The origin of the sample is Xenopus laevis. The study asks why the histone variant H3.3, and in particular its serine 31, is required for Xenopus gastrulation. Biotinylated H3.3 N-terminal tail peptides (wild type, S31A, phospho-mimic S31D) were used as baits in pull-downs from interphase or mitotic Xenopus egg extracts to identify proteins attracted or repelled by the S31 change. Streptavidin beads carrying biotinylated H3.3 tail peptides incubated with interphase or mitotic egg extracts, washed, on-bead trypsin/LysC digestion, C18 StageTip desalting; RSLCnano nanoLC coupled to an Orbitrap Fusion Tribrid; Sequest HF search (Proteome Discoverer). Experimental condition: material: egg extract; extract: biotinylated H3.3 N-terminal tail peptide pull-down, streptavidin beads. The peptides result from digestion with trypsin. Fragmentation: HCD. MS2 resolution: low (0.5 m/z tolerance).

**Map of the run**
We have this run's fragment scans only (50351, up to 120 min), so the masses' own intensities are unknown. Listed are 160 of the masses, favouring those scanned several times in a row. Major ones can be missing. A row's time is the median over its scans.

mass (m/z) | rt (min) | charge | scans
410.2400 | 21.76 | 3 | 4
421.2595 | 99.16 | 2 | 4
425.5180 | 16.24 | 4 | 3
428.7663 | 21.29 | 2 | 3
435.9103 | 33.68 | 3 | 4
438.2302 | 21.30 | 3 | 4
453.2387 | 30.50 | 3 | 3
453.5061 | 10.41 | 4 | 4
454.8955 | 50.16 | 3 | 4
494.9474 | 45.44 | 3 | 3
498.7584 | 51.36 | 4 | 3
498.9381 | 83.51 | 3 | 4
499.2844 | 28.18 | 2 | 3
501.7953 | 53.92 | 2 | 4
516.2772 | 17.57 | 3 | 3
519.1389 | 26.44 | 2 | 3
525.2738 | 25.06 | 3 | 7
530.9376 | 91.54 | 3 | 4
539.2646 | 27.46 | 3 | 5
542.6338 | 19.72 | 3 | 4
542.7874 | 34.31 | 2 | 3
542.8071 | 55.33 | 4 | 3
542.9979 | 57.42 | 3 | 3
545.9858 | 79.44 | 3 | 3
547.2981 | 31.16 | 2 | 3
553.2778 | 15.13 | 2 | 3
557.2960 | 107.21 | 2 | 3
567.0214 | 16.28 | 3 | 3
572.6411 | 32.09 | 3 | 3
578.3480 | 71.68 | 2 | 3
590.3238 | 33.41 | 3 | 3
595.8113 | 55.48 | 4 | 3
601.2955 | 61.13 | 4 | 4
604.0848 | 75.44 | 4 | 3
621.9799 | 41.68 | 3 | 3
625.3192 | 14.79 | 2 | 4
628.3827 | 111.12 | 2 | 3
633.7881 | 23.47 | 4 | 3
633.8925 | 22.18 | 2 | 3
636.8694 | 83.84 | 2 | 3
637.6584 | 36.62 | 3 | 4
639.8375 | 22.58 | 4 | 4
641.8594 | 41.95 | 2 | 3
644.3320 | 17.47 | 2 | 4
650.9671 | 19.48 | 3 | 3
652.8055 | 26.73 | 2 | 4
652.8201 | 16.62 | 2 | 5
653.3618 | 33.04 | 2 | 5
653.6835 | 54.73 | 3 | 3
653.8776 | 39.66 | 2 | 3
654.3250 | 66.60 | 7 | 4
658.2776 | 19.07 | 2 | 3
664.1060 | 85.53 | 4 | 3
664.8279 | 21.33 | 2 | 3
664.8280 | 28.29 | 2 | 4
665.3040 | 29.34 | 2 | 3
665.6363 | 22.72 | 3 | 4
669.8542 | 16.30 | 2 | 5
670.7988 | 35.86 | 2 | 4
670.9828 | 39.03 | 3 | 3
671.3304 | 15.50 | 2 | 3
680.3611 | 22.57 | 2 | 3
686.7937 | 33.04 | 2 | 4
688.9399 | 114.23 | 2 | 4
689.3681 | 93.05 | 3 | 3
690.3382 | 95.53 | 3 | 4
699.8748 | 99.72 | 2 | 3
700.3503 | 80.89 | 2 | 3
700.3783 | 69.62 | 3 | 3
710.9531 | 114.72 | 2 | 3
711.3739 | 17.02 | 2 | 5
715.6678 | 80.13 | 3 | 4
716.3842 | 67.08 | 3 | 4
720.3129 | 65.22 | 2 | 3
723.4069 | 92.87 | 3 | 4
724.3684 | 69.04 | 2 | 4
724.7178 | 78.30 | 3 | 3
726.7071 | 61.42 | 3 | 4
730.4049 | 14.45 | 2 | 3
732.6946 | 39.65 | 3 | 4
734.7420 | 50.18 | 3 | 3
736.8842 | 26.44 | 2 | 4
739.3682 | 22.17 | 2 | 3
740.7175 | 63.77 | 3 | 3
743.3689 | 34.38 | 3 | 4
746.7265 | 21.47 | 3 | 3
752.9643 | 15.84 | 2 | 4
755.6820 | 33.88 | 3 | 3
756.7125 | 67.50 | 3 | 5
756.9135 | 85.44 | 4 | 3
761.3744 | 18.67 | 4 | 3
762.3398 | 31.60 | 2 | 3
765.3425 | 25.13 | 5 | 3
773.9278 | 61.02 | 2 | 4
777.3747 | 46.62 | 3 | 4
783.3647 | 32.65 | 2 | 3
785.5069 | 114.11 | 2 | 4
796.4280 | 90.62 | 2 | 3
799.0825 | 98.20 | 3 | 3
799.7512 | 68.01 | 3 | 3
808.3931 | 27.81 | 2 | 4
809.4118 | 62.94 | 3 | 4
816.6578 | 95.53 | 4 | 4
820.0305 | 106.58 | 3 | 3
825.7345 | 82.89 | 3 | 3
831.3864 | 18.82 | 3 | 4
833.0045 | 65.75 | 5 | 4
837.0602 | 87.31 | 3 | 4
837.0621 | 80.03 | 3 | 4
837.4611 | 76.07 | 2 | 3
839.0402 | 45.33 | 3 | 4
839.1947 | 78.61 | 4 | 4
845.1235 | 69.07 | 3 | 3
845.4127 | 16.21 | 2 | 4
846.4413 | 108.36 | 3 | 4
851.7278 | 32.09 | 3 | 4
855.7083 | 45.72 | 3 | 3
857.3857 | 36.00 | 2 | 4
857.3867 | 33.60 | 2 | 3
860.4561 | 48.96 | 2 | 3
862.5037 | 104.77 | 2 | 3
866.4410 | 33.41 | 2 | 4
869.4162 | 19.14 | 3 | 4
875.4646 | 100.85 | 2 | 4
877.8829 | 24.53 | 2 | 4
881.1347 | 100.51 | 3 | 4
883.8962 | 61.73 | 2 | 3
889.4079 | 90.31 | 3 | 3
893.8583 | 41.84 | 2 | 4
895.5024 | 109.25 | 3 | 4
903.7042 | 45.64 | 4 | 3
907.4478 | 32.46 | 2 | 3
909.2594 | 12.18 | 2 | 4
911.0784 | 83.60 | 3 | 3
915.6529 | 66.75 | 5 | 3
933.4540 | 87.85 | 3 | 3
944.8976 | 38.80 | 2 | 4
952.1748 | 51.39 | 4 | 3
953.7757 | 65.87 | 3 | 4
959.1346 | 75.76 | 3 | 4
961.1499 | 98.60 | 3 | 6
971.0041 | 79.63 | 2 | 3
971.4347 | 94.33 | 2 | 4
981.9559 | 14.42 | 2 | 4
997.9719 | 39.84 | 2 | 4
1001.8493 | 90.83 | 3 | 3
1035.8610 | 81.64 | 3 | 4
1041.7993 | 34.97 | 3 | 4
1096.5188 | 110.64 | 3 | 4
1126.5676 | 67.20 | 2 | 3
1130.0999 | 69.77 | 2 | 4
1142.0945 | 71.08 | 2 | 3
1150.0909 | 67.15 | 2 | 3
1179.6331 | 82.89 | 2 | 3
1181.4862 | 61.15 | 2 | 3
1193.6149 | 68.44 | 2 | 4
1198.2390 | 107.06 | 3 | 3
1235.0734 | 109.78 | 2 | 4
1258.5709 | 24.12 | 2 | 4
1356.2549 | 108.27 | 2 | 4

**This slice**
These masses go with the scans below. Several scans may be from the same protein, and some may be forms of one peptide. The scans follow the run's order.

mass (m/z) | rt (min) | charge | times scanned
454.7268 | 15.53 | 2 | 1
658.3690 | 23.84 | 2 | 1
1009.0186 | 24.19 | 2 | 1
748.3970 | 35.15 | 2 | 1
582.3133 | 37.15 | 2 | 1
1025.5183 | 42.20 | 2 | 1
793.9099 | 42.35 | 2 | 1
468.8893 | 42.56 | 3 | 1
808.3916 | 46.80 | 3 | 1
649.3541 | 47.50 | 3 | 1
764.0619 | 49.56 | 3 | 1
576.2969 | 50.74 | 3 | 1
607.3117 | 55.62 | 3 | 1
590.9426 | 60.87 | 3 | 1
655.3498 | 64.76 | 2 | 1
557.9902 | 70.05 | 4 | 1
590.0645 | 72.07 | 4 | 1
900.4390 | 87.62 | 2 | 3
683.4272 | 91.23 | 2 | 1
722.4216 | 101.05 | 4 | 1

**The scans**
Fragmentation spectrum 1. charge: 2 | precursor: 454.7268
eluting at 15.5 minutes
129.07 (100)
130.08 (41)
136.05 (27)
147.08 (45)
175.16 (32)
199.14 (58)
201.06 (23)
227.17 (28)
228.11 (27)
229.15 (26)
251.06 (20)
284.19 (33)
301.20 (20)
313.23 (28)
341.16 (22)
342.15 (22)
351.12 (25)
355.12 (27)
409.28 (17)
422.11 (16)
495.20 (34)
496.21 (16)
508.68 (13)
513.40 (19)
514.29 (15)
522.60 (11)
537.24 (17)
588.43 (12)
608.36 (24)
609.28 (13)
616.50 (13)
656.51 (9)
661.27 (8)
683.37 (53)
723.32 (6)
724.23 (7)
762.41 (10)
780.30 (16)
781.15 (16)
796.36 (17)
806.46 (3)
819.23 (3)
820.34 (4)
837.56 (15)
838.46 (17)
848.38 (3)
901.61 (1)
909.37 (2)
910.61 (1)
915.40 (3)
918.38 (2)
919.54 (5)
Shortlist: {"AGGDLGSFGK": "60%", "KGDNAFEK": "40%"}
More than one peptide fits the precursor and some of the fragments.
Peak annotations, taking the likeliest candidate: 129.07 (b2) | 147.08 (y1) | 301.20 (b4) | 351.12 (y3) | 495.20 (y5) | 608.36 (y6) | 609.28 (y6 13C) | 723.32 (y7) | 762.41 (b9 or y8-H2O) | 780.30 (y8) | 820.34 (y9-NH3)

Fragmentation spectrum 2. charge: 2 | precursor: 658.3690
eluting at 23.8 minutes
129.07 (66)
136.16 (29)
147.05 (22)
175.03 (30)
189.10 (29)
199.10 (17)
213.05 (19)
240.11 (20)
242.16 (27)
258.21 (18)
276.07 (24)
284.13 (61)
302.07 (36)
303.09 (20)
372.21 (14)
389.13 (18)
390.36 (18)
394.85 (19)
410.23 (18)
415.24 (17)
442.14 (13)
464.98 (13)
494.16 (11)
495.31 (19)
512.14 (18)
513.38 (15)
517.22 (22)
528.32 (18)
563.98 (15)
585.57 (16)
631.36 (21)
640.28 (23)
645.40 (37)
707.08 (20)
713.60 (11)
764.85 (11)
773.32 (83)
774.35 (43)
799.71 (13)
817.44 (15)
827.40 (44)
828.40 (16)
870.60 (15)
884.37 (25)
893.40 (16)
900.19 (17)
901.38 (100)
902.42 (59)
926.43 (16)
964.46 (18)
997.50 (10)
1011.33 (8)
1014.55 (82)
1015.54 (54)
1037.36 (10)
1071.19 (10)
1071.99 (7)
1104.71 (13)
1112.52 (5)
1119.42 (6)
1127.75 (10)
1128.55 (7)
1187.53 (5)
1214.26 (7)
Shortlist: {"STILQQQQLTR": "99%"}
Peak annotations: 175.03 (y1) | 189.10 (b2) | 276.07 (y2) | 284.13 (b3-H2O) | 302.07 (b3) | 372.21 (y3-NH3) | 389.13 (y3) | 415.24 (b4) | 517.22 (y4) | 645.40 (y5) | 773.32 (y6) | 774.35 (y6 13C) | 884.37 (y7-NH3) | 901.38 (y7) | 902.42 (y7 13C) | 997.50 (y8-NH3) | 1014.55 (y8) | 1015.54 (y8 13C)

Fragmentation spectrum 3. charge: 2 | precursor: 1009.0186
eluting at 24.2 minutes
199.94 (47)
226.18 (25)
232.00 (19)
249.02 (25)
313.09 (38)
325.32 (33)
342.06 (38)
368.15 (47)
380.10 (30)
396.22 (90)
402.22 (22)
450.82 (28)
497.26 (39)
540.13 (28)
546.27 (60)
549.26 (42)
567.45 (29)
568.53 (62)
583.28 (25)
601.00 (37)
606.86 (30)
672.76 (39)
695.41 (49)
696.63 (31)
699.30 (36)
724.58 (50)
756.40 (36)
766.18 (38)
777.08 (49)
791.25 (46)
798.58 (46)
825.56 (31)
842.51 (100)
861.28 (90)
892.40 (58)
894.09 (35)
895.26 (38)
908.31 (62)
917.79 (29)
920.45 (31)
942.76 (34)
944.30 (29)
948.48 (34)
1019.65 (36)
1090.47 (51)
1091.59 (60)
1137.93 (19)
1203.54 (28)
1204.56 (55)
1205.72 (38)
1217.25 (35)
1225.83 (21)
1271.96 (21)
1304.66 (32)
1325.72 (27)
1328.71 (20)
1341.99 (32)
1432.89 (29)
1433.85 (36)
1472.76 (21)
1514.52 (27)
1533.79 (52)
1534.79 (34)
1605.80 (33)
Shortlist: {"QAAAAATQTIAASQNASLSNK": "99%"}
Peak annotations: 199.94 (b2) | 342.06 (b4) | 861.28 (y8) | 948.48 (y9) | 1019.65 (y10) | 1090.47 (y11) | 1203.54 (y12) | 1304.66 (y13) | 1432.89 (y14) | 1533.79 (y15) | 1534.79 (y15 13C)

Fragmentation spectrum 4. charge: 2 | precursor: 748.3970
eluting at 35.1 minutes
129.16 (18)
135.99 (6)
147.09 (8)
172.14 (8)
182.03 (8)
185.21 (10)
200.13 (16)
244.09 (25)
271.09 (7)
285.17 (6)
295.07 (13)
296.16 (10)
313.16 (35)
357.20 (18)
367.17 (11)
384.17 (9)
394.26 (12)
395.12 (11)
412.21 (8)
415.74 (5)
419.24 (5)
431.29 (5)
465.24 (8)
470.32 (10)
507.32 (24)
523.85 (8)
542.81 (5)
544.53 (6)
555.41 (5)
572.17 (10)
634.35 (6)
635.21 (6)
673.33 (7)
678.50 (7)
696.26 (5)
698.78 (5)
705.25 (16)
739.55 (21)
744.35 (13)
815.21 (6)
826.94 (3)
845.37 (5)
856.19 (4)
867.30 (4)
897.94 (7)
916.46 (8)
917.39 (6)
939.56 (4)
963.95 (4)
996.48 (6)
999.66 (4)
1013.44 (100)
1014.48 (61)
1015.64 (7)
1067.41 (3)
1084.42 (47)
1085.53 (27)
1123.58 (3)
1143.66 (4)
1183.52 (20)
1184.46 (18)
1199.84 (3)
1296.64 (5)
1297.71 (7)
Shortlist: {"QALVAPGDAEIQQR": "99%"}
Peak annotations: 172.14 (a2) | 182.03 (b2-H2O) | 200.13 (b2) | 295.07 (b3-H2O) | 313.16 (b3) | 384.17 (a4) | 394.26 (b4-H2O) | 412.21 (b4) | 431.29 (y3) | 465.24 (b5-H2O) | 507.32 (y9²⁺) | 542.81 (y10²⁺) | 673.33 (y5) | 739.55 (parent-H2O²⁺) | 744.35 (y6) | 916.46 (y8) | 996.48 (y9-NH3) | 1013.44 (y9) | 1014.48 (y9 13C) | 1067.41 (y10-NH3) | 1084.42 (y10) | 1085.53 (y10 13C) | 1183.52 (y11) | 1184.46 (y11 13C) | 1296.64 (y12)

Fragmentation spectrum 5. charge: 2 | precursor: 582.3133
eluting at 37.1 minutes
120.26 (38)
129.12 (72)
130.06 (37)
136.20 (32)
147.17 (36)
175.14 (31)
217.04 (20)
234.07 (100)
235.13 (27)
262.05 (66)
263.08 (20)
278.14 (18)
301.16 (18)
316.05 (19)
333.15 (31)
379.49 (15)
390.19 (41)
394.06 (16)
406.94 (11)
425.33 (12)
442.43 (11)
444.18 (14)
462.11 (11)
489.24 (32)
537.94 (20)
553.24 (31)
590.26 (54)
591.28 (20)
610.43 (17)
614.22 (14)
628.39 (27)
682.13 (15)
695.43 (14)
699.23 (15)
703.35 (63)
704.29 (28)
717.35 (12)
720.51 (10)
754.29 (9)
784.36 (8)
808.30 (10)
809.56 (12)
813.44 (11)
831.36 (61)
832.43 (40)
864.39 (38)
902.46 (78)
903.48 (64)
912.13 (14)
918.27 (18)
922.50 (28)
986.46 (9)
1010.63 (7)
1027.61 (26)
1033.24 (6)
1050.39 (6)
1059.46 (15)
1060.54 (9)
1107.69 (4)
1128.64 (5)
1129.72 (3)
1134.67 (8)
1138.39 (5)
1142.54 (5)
Shortlist: {"NFAQLTVGGTR": "99%"}
Peak annotations: 175.14 (y1) | 234.07 (a2) | 262.05 (b2) | 316.05 (b3-NH3) | 333.15 (y3 or b3) | 390.19 (y4) | 444.18 (b4-NH3) | 489.24 (y5) | 590.26 (y6) | 591.28 (y6 13C) | 703.35 (y7) | 704.29 (y7 13C) | 813.44 (y8-H2O or b8-H2O) | 831.36 (y8 or b8) | 902.46 (y9)

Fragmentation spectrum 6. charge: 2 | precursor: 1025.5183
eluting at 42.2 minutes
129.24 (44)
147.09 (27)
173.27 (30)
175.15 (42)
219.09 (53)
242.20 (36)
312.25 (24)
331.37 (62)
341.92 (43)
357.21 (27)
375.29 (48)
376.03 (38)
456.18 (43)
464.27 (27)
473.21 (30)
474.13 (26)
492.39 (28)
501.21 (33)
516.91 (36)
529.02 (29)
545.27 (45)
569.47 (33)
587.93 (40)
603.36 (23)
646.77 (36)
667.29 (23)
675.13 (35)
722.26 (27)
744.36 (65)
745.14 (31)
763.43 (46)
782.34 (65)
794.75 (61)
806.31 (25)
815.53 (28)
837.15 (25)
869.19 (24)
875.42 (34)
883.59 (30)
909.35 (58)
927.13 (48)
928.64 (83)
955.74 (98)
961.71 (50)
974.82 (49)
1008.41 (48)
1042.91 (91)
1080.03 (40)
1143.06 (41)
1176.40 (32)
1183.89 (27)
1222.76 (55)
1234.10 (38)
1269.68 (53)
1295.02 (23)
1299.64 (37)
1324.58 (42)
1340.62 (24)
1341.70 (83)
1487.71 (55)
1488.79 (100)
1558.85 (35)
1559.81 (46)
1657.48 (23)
Shortlist: {"TCTSVAFAQVNPEDKGALAK": "99%"}
Peak annotations: 147.09 (y1) | 331.37 (y3) | 464.27 (a5) | 492.39 (b5) | 545.27 (b6-H2O) | 569.47 (y6-H2O) | 744.36 (y14²⁺) | 763.43 (b8-H2O) | 909.35 (b9) | 928.64 (y9) | 1008.41 (b10) | 1269.68 (y12) | 1340.62 (y13) | 1487.71 (y14) | 1558.85 (y15)

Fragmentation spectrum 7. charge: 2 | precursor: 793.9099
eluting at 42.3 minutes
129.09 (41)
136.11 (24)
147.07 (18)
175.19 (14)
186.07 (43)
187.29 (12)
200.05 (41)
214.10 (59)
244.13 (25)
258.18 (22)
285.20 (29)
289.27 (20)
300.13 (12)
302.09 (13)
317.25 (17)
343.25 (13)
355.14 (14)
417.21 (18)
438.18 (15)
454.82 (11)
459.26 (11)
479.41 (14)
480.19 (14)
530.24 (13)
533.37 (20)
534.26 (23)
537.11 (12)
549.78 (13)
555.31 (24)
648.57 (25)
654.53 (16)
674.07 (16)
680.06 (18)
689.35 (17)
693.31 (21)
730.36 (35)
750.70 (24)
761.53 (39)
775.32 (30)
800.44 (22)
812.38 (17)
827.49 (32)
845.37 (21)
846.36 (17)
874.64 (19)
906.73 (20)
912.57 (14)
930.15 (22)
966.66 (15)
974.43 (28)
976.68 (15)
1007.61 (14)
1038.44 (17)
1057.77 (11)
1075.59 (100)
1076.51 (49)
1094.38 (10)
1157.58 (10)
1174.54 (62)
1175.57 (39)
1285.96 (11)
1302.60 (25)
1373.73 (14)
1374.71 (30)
Shortlist: {"NVAQVTEDTVLQNR": "99%"}
Peak annotations: 175.19 (y1) | 186.07 (a2) | 214.10 (b2) | 285.20 (b3) | 417.21 (y3) | 530.24 (y4) | 730.36 (y6) | 845.37 (y7) | 974.43 (y8) | 1075.59 (y9) | 1076.51 (y9 13C) | 1157.58 (y10-NH3) | 1174.54 (y10) | 1175.57 (y10 13C) | 1302.60 (y11) | 1373.73 (y12)

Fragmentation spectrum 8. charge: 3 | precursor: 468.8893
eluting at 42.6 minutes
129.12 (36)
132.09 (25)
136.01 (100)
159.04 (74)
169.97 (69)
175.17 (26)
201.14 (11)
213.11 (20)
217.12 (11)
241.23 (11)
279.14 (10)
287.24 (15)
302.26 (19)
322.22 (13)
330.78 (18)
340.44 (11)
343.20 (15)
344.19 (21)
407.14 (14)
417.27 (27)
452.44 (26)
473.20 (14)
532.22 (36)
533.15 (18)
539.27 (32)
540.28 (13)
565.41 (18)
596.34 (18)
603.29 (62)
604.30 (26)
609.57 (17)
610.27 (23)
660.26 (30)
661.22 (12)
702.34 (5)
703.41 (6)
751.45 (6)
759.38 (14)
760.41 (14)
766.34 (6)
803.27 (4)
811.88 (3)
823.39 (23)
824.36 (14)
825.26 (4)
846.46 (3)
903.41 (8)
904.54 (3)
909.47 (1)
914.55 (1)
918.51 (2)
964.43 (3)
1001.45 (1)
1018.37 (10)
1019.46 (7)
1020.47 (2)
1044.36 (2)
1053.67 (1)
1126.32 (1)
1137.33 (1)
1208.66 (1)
Shortlist: {"WAEDGWKDLER": "99%"}
Peak annotations: 159.04 (W immonium) | 175.17 (y1) | 287.24 (y2-NH3) | 330.78 (y5²⁺) | 340.44 (y8³⁺) | 407.14 (y10³⁺) | 417.27 (y3) | 452.44 (y7²⁺) | 532.22 (y4) | 565.41 (y9-H2O²⁺) | 610.27 (y10²⁺) | 660.26 (y5) | 661.22 (y5 13C) | 846.46 (y6) | 903.41 (y7) | 904.54 (y7 13C) | 1018.37 (y8) | 1019.46 (y8 13C)

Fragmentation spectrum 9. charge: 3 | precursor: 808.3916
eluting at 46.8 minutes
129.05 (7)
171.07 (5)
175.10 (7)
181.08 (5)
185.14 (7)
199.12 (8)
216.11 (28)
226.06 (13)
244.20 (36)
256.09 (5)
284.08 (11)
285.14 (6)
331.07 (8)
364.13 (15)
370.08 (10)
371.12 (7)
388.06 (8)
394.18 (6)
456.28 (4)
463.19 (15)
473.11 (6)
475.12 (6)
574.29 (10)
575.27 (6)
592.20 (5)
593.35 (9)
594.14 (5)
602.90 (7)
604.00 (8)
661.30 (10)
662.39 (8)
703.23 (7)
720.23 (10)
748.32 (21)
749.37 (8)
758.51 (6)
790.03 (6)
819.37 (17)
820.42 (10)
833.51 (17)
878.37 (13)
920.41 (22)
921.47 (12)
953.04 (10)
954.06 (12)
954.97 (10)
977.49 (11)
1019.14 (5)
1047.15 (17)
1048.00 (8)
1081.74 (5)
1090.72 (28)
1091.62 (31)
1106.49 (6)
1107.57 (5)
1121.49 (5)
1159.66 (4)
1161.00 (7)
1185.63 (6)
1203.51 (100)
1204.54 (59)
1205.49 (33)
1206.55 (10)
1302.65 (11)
Shortlist: {"NESGIQEPEHVPWTASSGTAGIR": "99%"}
Peak annotations: 175.10 (y1) | 216.11 (a2) | 226.06 (b2-H2O) | 244.20 (b2) | 331.07 (b3) | 370.08 (b4-H2O) | 388.06 (b4) | 574.29 (y6) | 661.30 (y7) | 720.23 (y14²⁺) | 748.32 (y8) | 749.37 (y8 13C) | 819.37 (y9) | 820.42 (y9 13C) | 833.51 (y16²⁺) | 920.41 (y10) | 921.47 (y10 13C) | 953.04 (y18-H2O²⁺) | 954.06 (b18²⁺) | 1047.15 (y20²⁺) | 1090.72 (y21²⁺) | 1106.49 (y11) | 1107.57 (y11 13C) | 1121.49 (b10) | 1185.63 (y12-H2O) | 1203.51 (y12) | 1204.54 (y12 13C) | 1302.65 (y13)

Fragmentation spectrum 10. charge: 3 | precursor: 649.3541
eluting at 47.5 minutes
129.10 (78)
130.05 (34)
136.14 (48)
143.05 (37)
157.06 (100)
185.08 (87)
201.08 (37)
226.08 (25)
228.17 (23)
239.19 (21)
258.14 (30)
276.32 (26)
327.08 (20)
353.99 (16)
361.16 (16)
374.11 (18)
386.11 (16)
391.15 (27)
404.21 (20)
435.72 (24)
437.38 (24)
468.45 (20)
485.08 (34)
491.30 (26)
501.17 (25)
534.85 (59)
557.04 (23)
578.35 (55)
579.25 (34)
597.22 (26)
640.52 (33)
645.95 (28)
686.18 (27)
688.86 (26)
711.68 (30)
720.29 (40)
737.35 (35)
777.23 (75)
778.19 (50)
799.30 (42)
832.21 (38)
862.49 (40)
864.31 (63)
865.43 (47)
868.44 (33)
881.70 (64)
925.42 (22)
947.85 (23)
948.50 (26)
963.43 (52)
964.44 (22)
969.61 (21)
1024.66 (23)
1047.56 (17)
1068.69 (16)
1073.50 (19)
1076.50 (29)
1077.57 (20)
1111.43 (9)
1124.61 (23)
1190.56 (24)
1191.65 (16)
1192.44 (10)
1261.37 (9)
Shortlist: {"ALVEDTKLLVSGAASSQEK": "99%"}
Peak annotations: 129.10 (y1-H2O) | 157.06 (a2) | 185.08 (b2) | 258.14 (y2-H2O) | 386.11 (y3-H2O) | 404.21 (y3) | 435.72 (b8²⁺) | 491.30 (y4) | 578.35 (y5) | 640.52 (b13-H2O²⁺) | 720.29 (y7) | 777.23 (y8) | 832.21 (y16²⁺) | 864.31 (y9) | 881.70 (y17²⁺) | 963.43 (y10) | 964.44 (y10 13C) | 1076.50 (y11) | 1077.57 (y11 13C)

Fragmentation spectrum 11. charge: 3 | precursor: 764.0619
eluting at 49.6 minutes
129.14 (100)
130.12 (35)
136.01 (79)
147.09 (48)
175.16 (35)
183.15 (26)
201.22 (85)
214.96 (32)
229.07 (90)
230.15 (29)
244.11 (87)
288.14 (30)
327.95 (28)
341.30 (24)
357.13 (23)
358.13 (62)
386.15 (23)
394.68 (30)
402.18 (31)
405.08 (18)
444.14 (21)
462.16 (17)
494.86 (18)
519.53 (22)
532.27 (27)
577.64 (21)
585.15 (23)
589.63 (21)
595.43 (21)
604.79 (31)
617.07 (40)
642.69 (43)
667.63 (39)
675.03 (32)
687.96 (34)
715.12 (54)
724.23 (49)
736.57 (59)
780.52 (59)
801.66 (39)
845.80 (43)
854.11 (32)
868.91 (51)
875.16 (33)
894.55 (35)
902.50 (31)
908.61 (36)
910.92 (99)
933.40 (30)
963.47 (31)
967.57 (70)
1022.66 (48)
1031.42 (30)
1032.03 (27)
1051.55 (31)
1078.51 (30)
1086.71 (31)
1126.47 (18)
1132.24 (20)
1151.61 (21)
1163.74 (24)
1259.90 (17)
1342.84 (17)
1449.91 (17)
Shortlist: {"VEEIAEQEHFLLHQETLPK": "99%"}
Peak annotations: 129.14 (y1-H2O) | 147.09 (y1) | 201.22 (a2) | 229.07 (b2) | 244.11 (y2) | 357.13 (y3) | 358.13 (b3) | 687.96 (y17³⁺) | 875.16 (y14²⁺) | 910.92 (y15²⁺) | 1031.42 (y17²⁺) | 1078.51 (y9)

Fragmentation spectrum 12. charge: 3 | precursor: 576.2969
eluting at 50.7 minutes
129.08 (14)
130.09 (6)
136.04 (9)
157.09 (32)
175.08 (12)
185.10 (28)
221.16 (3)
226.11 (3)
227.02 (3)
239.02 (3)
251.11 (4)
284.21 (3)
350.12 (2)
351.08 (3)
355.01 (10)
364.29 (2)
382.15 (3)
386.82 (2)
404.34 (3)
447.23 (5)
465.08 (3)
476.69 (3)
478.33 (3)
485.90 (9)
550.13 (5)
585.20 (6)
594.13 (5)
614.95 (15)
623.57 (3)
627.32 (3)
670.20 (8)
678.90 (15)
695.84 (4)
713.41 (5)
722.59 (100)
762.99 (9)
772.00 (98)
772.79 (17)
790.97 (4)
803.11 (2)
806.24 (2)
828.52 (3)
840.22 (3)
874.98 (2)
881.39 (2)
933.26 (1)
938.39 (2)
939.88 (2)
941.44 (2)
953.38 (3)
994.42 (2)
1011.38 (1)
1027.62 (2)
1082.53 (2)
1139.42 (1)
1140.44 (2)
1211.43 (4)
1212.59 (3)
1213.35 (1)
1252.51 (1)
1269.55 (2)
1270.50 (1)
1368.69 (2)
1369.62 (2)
Shortlist: {"ALVSQEEYSRFLER": "99%"}
Peak annotations: 136.04 (Y immonium) | 157.09 (a2 or y1-H2O) | 175.08 (y1) | 185.10 (b2) | 284.21 (b3) | 485.90 (y7²⁺) | 614.95 (y9²⁺) | 678.90 (y10²⁺) | 713.41 (y11-H2O²⁺) | 722.59 (y11²⁺) | 762.99 (y12-H2O²⁺) | 772.00 (y12²⁺) | 828.52 (y13²⁺) | 1082.53 (y8-NH3)

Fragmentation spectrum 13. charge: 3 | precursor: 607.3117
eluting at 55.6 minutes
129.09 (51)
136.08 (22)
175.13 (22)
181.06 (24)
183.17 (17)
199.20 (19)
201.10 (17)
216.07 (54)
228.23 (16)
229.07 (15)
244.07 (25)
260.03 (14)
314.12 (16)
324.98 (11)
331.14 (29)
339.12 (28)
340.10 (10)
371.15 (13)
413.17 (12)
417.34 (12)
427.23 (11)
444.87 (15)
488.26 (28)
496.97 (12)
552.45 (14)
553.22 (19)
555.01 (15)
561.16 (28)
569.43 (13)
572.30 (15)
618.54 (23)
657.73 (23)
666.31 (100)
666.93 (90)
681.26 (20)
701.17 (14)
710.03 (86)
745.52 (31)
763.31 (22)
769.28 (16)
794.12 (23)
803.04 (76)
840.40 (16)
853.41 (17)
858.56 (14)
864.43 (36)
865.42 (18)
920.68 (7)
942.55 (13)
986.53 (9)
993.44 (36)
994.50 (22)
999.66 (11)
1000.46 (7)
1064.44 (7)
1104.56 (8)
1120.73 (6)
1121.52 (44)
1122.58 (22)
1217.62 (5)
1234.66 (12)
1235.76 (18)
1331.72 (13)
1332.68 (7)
Shortlist: {"SQDASPLQETFKAIER": "99%"}
Peak annotations: 175.13 (y1) | 216.07 (b2) | 314.12 (b3-NH3) | 331.14 (b3) | 417.34 (y3) | 444.87 (y11³⁺) | 488.26 (y4) | 552.45 (y9-H2O²⁺) | 561.16 (y9²⁺) | 666.31 (y11²⁺) | 681.26 (b7-H2O) | 710.03 (y12²⁺) | 745.52 (y13²⁺) | 763.31 (y6) | 803.04 (y14²⁺) | 864.43 (y7) | 865.42 (y7 13C) | 993.44 (y8) | 994.50 (y8 13C) | 1104.56 (y9-NH3) | 1121.52 (y9) | 1122.58 (y9 13C) | 1217.62 (y10-NH3) | 1234.66 (y10) | 1331.72 (y11)

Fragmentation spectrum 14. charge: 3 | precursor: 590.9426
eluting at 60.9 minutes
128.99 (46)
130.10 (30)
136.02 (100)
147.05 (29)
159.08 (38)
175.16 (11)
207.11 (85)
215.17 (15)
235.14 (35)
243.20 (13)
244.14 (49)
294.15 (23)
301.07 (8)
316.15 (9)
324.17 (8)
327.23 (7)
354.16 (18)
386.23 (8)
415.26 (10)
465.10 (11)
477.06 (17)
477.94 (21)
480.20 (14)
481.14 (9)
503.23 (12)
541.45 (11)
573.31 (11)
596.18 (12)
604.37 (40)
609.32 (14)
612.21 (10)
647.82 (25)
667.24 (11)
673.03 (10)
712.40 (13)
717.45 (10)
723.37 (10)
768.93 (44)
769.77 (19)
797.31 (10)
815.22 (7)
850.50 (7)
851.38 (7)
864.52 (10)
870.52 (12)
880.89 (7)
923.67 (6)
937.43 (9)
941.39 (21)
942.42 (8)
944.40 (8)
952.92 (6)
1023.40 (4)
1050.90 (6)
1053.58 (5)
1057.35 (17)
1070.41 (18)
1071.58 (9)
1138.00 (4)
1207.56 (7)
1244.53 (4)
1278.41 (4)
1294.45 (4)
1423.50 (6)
Shortlist: {"AYLESHEAFNEWFK": "99%"}
Peak annotations: 128.99 (y1-H2O) | 136.02 (Y immonium) | 147.05 (y1) | 159.08 (W immonium) | 207.11 (a2) | 235.14 (b2) | 294.15 (y2) | 477.06 (b4) | 480.20 (y3) | 604.37 (y9²⁺) | 609.32 (y4) | 647.82 (y10²⁺) | 712.40 (y11²⁺) | 723.37 (y5) | 768.93 (y12²⁺) | 850.50 (y13²⁺) | 941.39 (y7) | 942.42 (y7 13C) | 1070.41 (y8) | 1071.58 (y8 13C) | 1207.56 (y9) | 1294.45 (y10) | 1423.50 (y11)

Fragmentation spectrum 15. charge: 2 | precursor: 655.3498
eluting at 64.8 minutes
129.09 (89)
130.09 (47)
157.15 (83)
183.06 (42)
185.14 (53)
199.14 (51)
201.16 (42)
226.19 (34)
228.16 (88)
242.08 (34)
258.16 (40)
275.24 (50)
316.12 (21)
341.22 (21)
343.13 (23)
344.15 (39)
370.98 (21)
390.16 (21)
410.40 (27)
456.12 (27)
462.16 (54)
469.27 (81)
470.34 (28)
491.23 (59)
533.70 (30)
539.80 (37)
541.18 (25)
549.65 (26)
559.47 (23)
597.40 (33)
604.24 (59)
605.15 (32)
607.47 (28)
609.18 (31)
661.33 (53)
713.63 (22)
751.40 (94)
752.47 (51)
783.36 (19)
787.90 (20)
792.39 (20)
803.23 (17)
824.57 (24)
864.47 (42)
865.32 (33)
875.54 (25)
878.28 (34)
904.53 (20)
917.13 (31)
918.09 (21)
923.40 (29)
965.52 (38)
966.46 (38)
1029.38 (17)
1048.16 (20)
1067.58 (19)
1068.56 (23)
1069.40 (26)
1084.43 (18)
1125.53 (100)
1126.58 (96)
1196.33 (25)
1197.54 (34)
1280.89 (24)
Shortlist: {"LAGCTLFITGASR": "99%"}
Peak annotations: 157.15 (a2) | 185.14 (b2) | 242.08 (b3) | 316.12 (y3-NH3) | 390.16 (y4) | 491.23 (y5) | 541.18 (b6-H2O) | 604.24 (y6) | 751.40 (y7) | 752.47 (y7 13C) | 864.47 (y8) | 965.52 (y9) | 1068.56 (y10) | 1125.53 (y11)

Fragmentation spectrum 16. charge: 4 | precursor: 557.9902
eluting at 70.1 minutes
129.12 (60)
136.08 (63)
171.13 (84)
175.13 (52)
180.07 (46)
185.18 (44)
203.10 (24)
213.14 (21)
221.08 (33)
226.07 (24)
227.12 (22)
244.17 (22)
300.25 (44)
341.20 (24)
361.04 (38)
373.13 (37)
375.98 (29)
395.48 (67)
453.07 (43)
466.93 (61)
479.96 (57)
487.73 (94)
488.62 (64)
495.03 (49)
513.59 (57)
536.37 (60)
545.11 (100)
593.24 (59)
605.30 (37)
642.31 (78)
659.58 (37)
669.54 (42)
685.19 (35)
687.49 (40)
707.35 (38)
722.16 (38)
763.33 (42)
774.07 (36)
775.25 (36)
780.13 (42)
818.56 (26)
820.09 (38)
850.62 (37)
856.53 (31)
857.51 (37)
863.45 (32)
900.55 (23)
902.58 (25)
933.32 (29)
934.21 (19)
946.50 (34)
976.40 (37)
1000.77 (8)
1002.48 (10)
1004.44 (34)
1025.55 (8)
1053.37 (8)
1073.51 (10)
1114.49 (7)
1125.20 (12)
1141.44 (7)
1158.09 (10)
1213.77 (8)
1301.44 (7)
Shortlist: not identified

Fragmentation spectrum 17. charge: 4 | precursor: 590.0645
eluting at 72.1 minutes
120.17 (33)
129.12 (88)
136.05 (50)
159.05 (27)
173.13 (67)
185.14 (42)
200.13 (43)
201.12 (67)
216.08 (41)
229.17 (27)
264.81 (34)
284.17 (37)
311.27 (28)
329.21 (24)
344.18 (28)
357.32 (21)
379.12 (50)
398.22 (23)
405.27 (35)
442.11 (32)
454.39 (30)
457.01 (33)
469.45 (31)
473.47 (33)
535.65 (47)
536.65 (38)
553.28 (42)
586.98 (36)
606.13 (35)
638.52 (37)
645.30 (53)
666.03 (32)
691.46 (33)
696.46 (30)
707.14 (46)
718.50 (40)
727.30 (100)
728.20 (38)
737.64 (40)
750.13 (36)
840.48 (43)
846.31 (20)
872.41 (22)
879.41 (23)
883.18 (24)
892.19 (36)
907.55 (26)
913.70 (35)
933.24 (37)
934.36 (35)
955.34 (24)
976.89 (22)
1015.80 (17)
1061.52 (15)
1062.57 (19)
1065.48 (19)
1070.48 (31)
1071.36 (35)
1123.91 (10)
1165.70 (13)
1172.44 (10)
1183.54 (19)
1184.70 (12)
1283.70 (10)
Shortlist: {"LSQYLKEIAQLDDLSELNHK": "99%"}
Peak annotations: 129.12 (y1-H2O) | 136.05 (Y immonium) | 173.13 (a2) | 201.12 (b2) | 284.17 (y2) | 311.27 (b3-H2O) | 329.21 (b3) | 398.22 (y3) | 727.30 (y6) | 728.20 (y6 13C) | 840.48 (y7) | 955.34 (y8) | 1070.48 (y9) | 1183.54 (y10) | 1184.70 (y10 13C)

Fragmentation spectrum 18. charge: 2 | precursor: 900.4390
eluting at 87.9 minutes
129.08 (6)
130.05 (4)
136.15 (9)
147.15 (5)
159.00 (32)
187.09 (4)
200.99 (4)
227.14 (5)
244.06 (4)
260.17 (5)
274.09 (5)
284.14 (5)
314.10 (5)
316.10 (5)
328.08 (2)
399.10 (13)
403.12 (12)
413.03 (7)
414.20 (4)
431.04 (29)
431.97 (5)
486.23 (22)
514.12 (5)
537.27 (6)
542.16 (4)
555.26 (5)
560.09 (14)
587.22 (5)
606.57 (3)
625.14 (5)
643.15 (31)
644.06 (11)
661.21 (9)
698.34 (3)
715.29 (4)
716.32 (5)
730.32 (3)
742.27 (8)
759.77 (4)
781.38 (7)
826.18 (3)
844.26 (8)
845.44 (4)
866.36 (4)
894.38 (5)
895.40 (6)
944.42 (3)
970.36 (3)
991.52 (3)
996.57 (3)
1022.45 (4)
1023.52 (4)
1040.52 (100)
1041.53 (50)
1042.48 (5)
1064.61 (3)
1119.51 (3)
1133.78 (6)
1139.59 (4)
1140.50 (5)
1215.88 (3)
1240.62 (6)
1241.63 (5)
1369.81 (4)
Shortlist: {"(ac)-SDWETVPVGAETPEIK": "99%"}
Peak annotations: 129.08 (y1-H2O) | 147.15 (y1) | 159.00 (W immonium) | 227.14 (b2-H2O) | 260.17 (y2) | 403.12 (a3) | 413.03 (b3-H2O) | 431.04 (b3) | 431.97 (b3 13C) | 486.23 (y4) | 542.16 (b4-H2O) | 560.09 (b4) | 587.22 (y5) | 643.15 (b5-H2O) | 644.06 (b5-H2O 13C) | 661.21 (b5) | 698.34 (y6-H2O) | 716.32 (y6) | 742.27 (b6-H2O) | 844.26 (y8) | 845.44 (y8 13C) | 1022.45 (y10-H2O) | 1040.52 (y10) | 1041.53 (y10 13C) | 1139.59 (y11) | 1240.62 (y12) | 1241.63 (y12 13C) | 1369.81 (y13)

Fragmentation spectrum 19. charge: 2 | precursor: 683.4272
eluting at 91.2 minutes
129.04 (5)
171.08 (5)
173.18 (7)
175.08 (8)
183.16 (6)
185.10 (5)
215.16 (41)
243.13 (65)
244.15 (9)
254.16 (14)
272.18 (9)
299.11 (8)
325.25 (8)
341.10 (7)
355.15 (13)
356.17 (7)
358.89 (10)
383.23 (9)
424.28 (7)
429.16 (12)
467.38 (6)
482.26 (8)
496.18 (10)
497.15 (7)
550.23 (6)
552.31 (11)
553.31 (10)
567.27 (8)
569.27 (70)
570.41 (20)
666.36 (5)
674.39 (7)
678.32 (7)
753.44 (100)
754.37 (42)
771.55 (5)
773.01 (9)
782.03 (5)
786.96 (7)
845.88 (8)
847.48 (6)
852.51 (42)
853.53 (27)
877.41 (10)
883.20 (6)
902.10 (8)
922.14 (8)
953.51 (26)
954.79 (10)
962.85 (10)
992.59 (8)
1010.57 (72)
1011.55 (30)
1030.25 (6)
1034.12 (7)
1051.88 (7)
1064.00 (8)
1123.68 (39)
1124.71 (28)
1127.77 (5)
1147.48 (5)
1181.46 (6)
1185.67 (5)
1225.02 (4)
Shortlist: {"LELGTVALPAIIR": "99%"}
Peak annotations: 175.08 (y1) | 215.16 (a2) | 243.13 (b2) | 356.17 (b3) | 383.23 (y3-H2O) | 496.18 (b5-H2O) | 552.31 (y5-NH3) | 569.27 (y5) | 570.41 (y5 13C) | 666.36 (b7-H2O) | 674.39 (parent-H2O²⁺) | 753.44 (y7) | 754.37 (y7 13C) | 852.51 (y8) | 853.53 (y8 13C) | 953.51 (y9) | 992.59 (y10-H2O) | 1010.57 (y10) | 1011.55 (y10 13C) | 1123.68 (y11) | 1124.71 (y11 13C)

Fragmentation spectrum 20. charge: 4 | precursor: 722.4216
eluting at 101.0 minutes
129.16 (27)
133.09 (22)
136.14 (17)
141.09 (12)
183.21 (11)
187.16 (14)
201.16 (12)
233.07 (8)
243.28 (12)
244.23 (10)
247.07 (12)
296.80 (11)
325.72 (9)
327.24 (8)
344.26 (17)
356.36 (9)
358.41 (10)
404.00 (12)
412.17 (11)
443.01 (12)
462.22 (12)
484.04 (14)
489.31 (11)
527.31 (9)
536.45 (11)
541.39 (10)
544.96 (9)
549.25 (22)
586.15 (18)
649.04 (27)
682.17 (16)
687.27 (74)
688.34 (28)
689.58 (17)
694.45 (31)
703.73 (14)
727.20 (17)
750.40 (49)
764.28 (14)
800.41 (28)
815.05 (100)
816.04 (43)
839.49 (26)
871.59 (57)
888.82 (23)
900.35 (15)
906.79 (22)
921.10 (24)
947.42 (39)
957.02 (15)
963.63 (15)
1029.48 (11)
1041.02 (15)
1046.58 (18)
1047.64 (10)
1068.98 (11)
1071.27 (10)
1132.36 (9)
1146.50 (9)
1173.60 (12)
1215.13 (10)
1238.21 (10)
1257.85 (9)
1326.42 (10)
Shortlist: {"KAQLVVIAHDVDPIELVVFLPALCRK": "90%"}
Peak annotations: 344.26 (y6²⁺) | 412.17 (b8²⁺) | 687.27 (y6) | 688.34 (y6 13C) | 750.40 (b14²⁺ or y20³⁺) | 800.41 (y7) | 815.05 (b15²⁺) | 871.59 (b16²⁺) | 906.79 (y16²⁺) | 921.10 (b17²⁺) | 947.42 (y8) | 1029.48 (y9-NH3) | 1046.58 (y9) | 1047.64 (y9 13C)

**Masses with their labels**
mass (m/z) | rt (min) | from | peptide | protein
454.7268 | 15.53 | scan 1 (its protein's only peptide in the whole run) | AGGDLGSFGK (uncertain) | pin1.L, if the peptide is right (rests on one peptide)
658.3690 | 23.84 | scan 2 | STILQQQQLTR | Talin-2 isoform X1 (A0A8J1MMB4)
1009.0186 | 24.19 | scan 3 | QAAAAATQTIAASQNASLSNK | Talin-2 isoform X1 (A0A8J1MMB4)
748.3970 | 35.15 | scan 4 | QALVAPGDAEIQQR | Talin-2 isoform X1 (A0A8J1MMB4)
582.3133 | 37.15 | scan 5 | NFAQLTVGGTR | rfc4.L
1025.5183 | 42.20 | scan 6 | TCTSVAFAQVNPEDKGALAK | 60S ribosomal protein L7a (A0A974C2F2)
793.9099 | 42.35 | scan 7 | NVAQVTEDTVLQNR | Talin-2 isoform X1 (A0A8J1MMB4)
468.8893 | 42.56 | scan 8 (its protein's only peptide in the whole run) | WAEDGWKDLER | parn (rests on one peptide)
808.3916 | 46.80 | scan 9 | NESGIQEPEHVPWTASSGTAGIR | Nuclear pore complex protein Nup133 (A0A974DD84)
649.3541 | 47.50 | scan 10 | ALVEDTKLLVSGAASSQEK | Talin-2 isoform X1 (A0A8J1MMB4)
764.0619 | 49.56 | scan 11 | VEEIAEQEHFLLHQETLPK | Nuclear pore complex protein Nup133 (A0A974DD84)
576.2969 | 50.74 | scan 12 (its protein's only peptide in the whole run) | ALVSQEEYSRFLER | RanBP-type and C3HC4-type zinc finger-containing protein 1 (A0A8J1L302) (rests on one peptide)
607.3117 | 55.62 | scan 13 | SQDASPLQETFKAIER | hsdl2
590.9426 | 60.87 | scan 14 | AYLESHEAFNEWFK | nup107.S
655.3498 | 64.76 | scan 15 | LAGCTLFITGASR | hsdl2
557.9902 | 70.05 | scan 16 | unknown | -
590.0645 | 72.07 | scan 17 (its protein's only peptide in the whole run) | LSQYLKEIAQLDDLSELNHK | ublcp1 (rests on one peptide)
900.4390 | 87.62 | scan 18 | (ac)-SDWETVPVGAETPEIK | a variant or close relative of rps5.S
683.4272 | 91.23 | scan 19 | LELGTVALPAIIR | Talin-2 isoform X1 (A0A8J1MMB4)
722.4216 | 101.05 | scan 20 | KAQLVVIAHDVDPIELVVFLPALCRK | 60S ribosomal protein L7a (A0A974C2F2)

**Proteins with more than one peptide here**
- Scans 2, 3, 4, 7, 10 and 19: 6 peptides of Talin-2 isoform X1 (LOC108711290, A0A8J1MMB4). These scans cover residues 432-442, 446-458, 692-705, 927-947, 1174-1187 and 2027-2045 of its 2567 residues.
- Scans 6 and 20: 2 peptides of 60S ribosomal protein L7a (XELAEV_18041589mg, A0A974C2F2). These scans cover residues 178-203 and 225-244 of its 293 residues.
- Scans 9 and 11: 2 peptides of Nuclear pore complex protein Nup133 (XELAEV_18018579mg, A0A974DD84). These scans cover residues 738-760 and 976-994 of its 1140 residues.
- Scans 13 and 15: 2 peptides of Hydroxysteroid dehydrogenase-like protein 2 (hsdl2, Q6PAY8). These scans cover residues 8-20 and 303-318 of its 417 residues.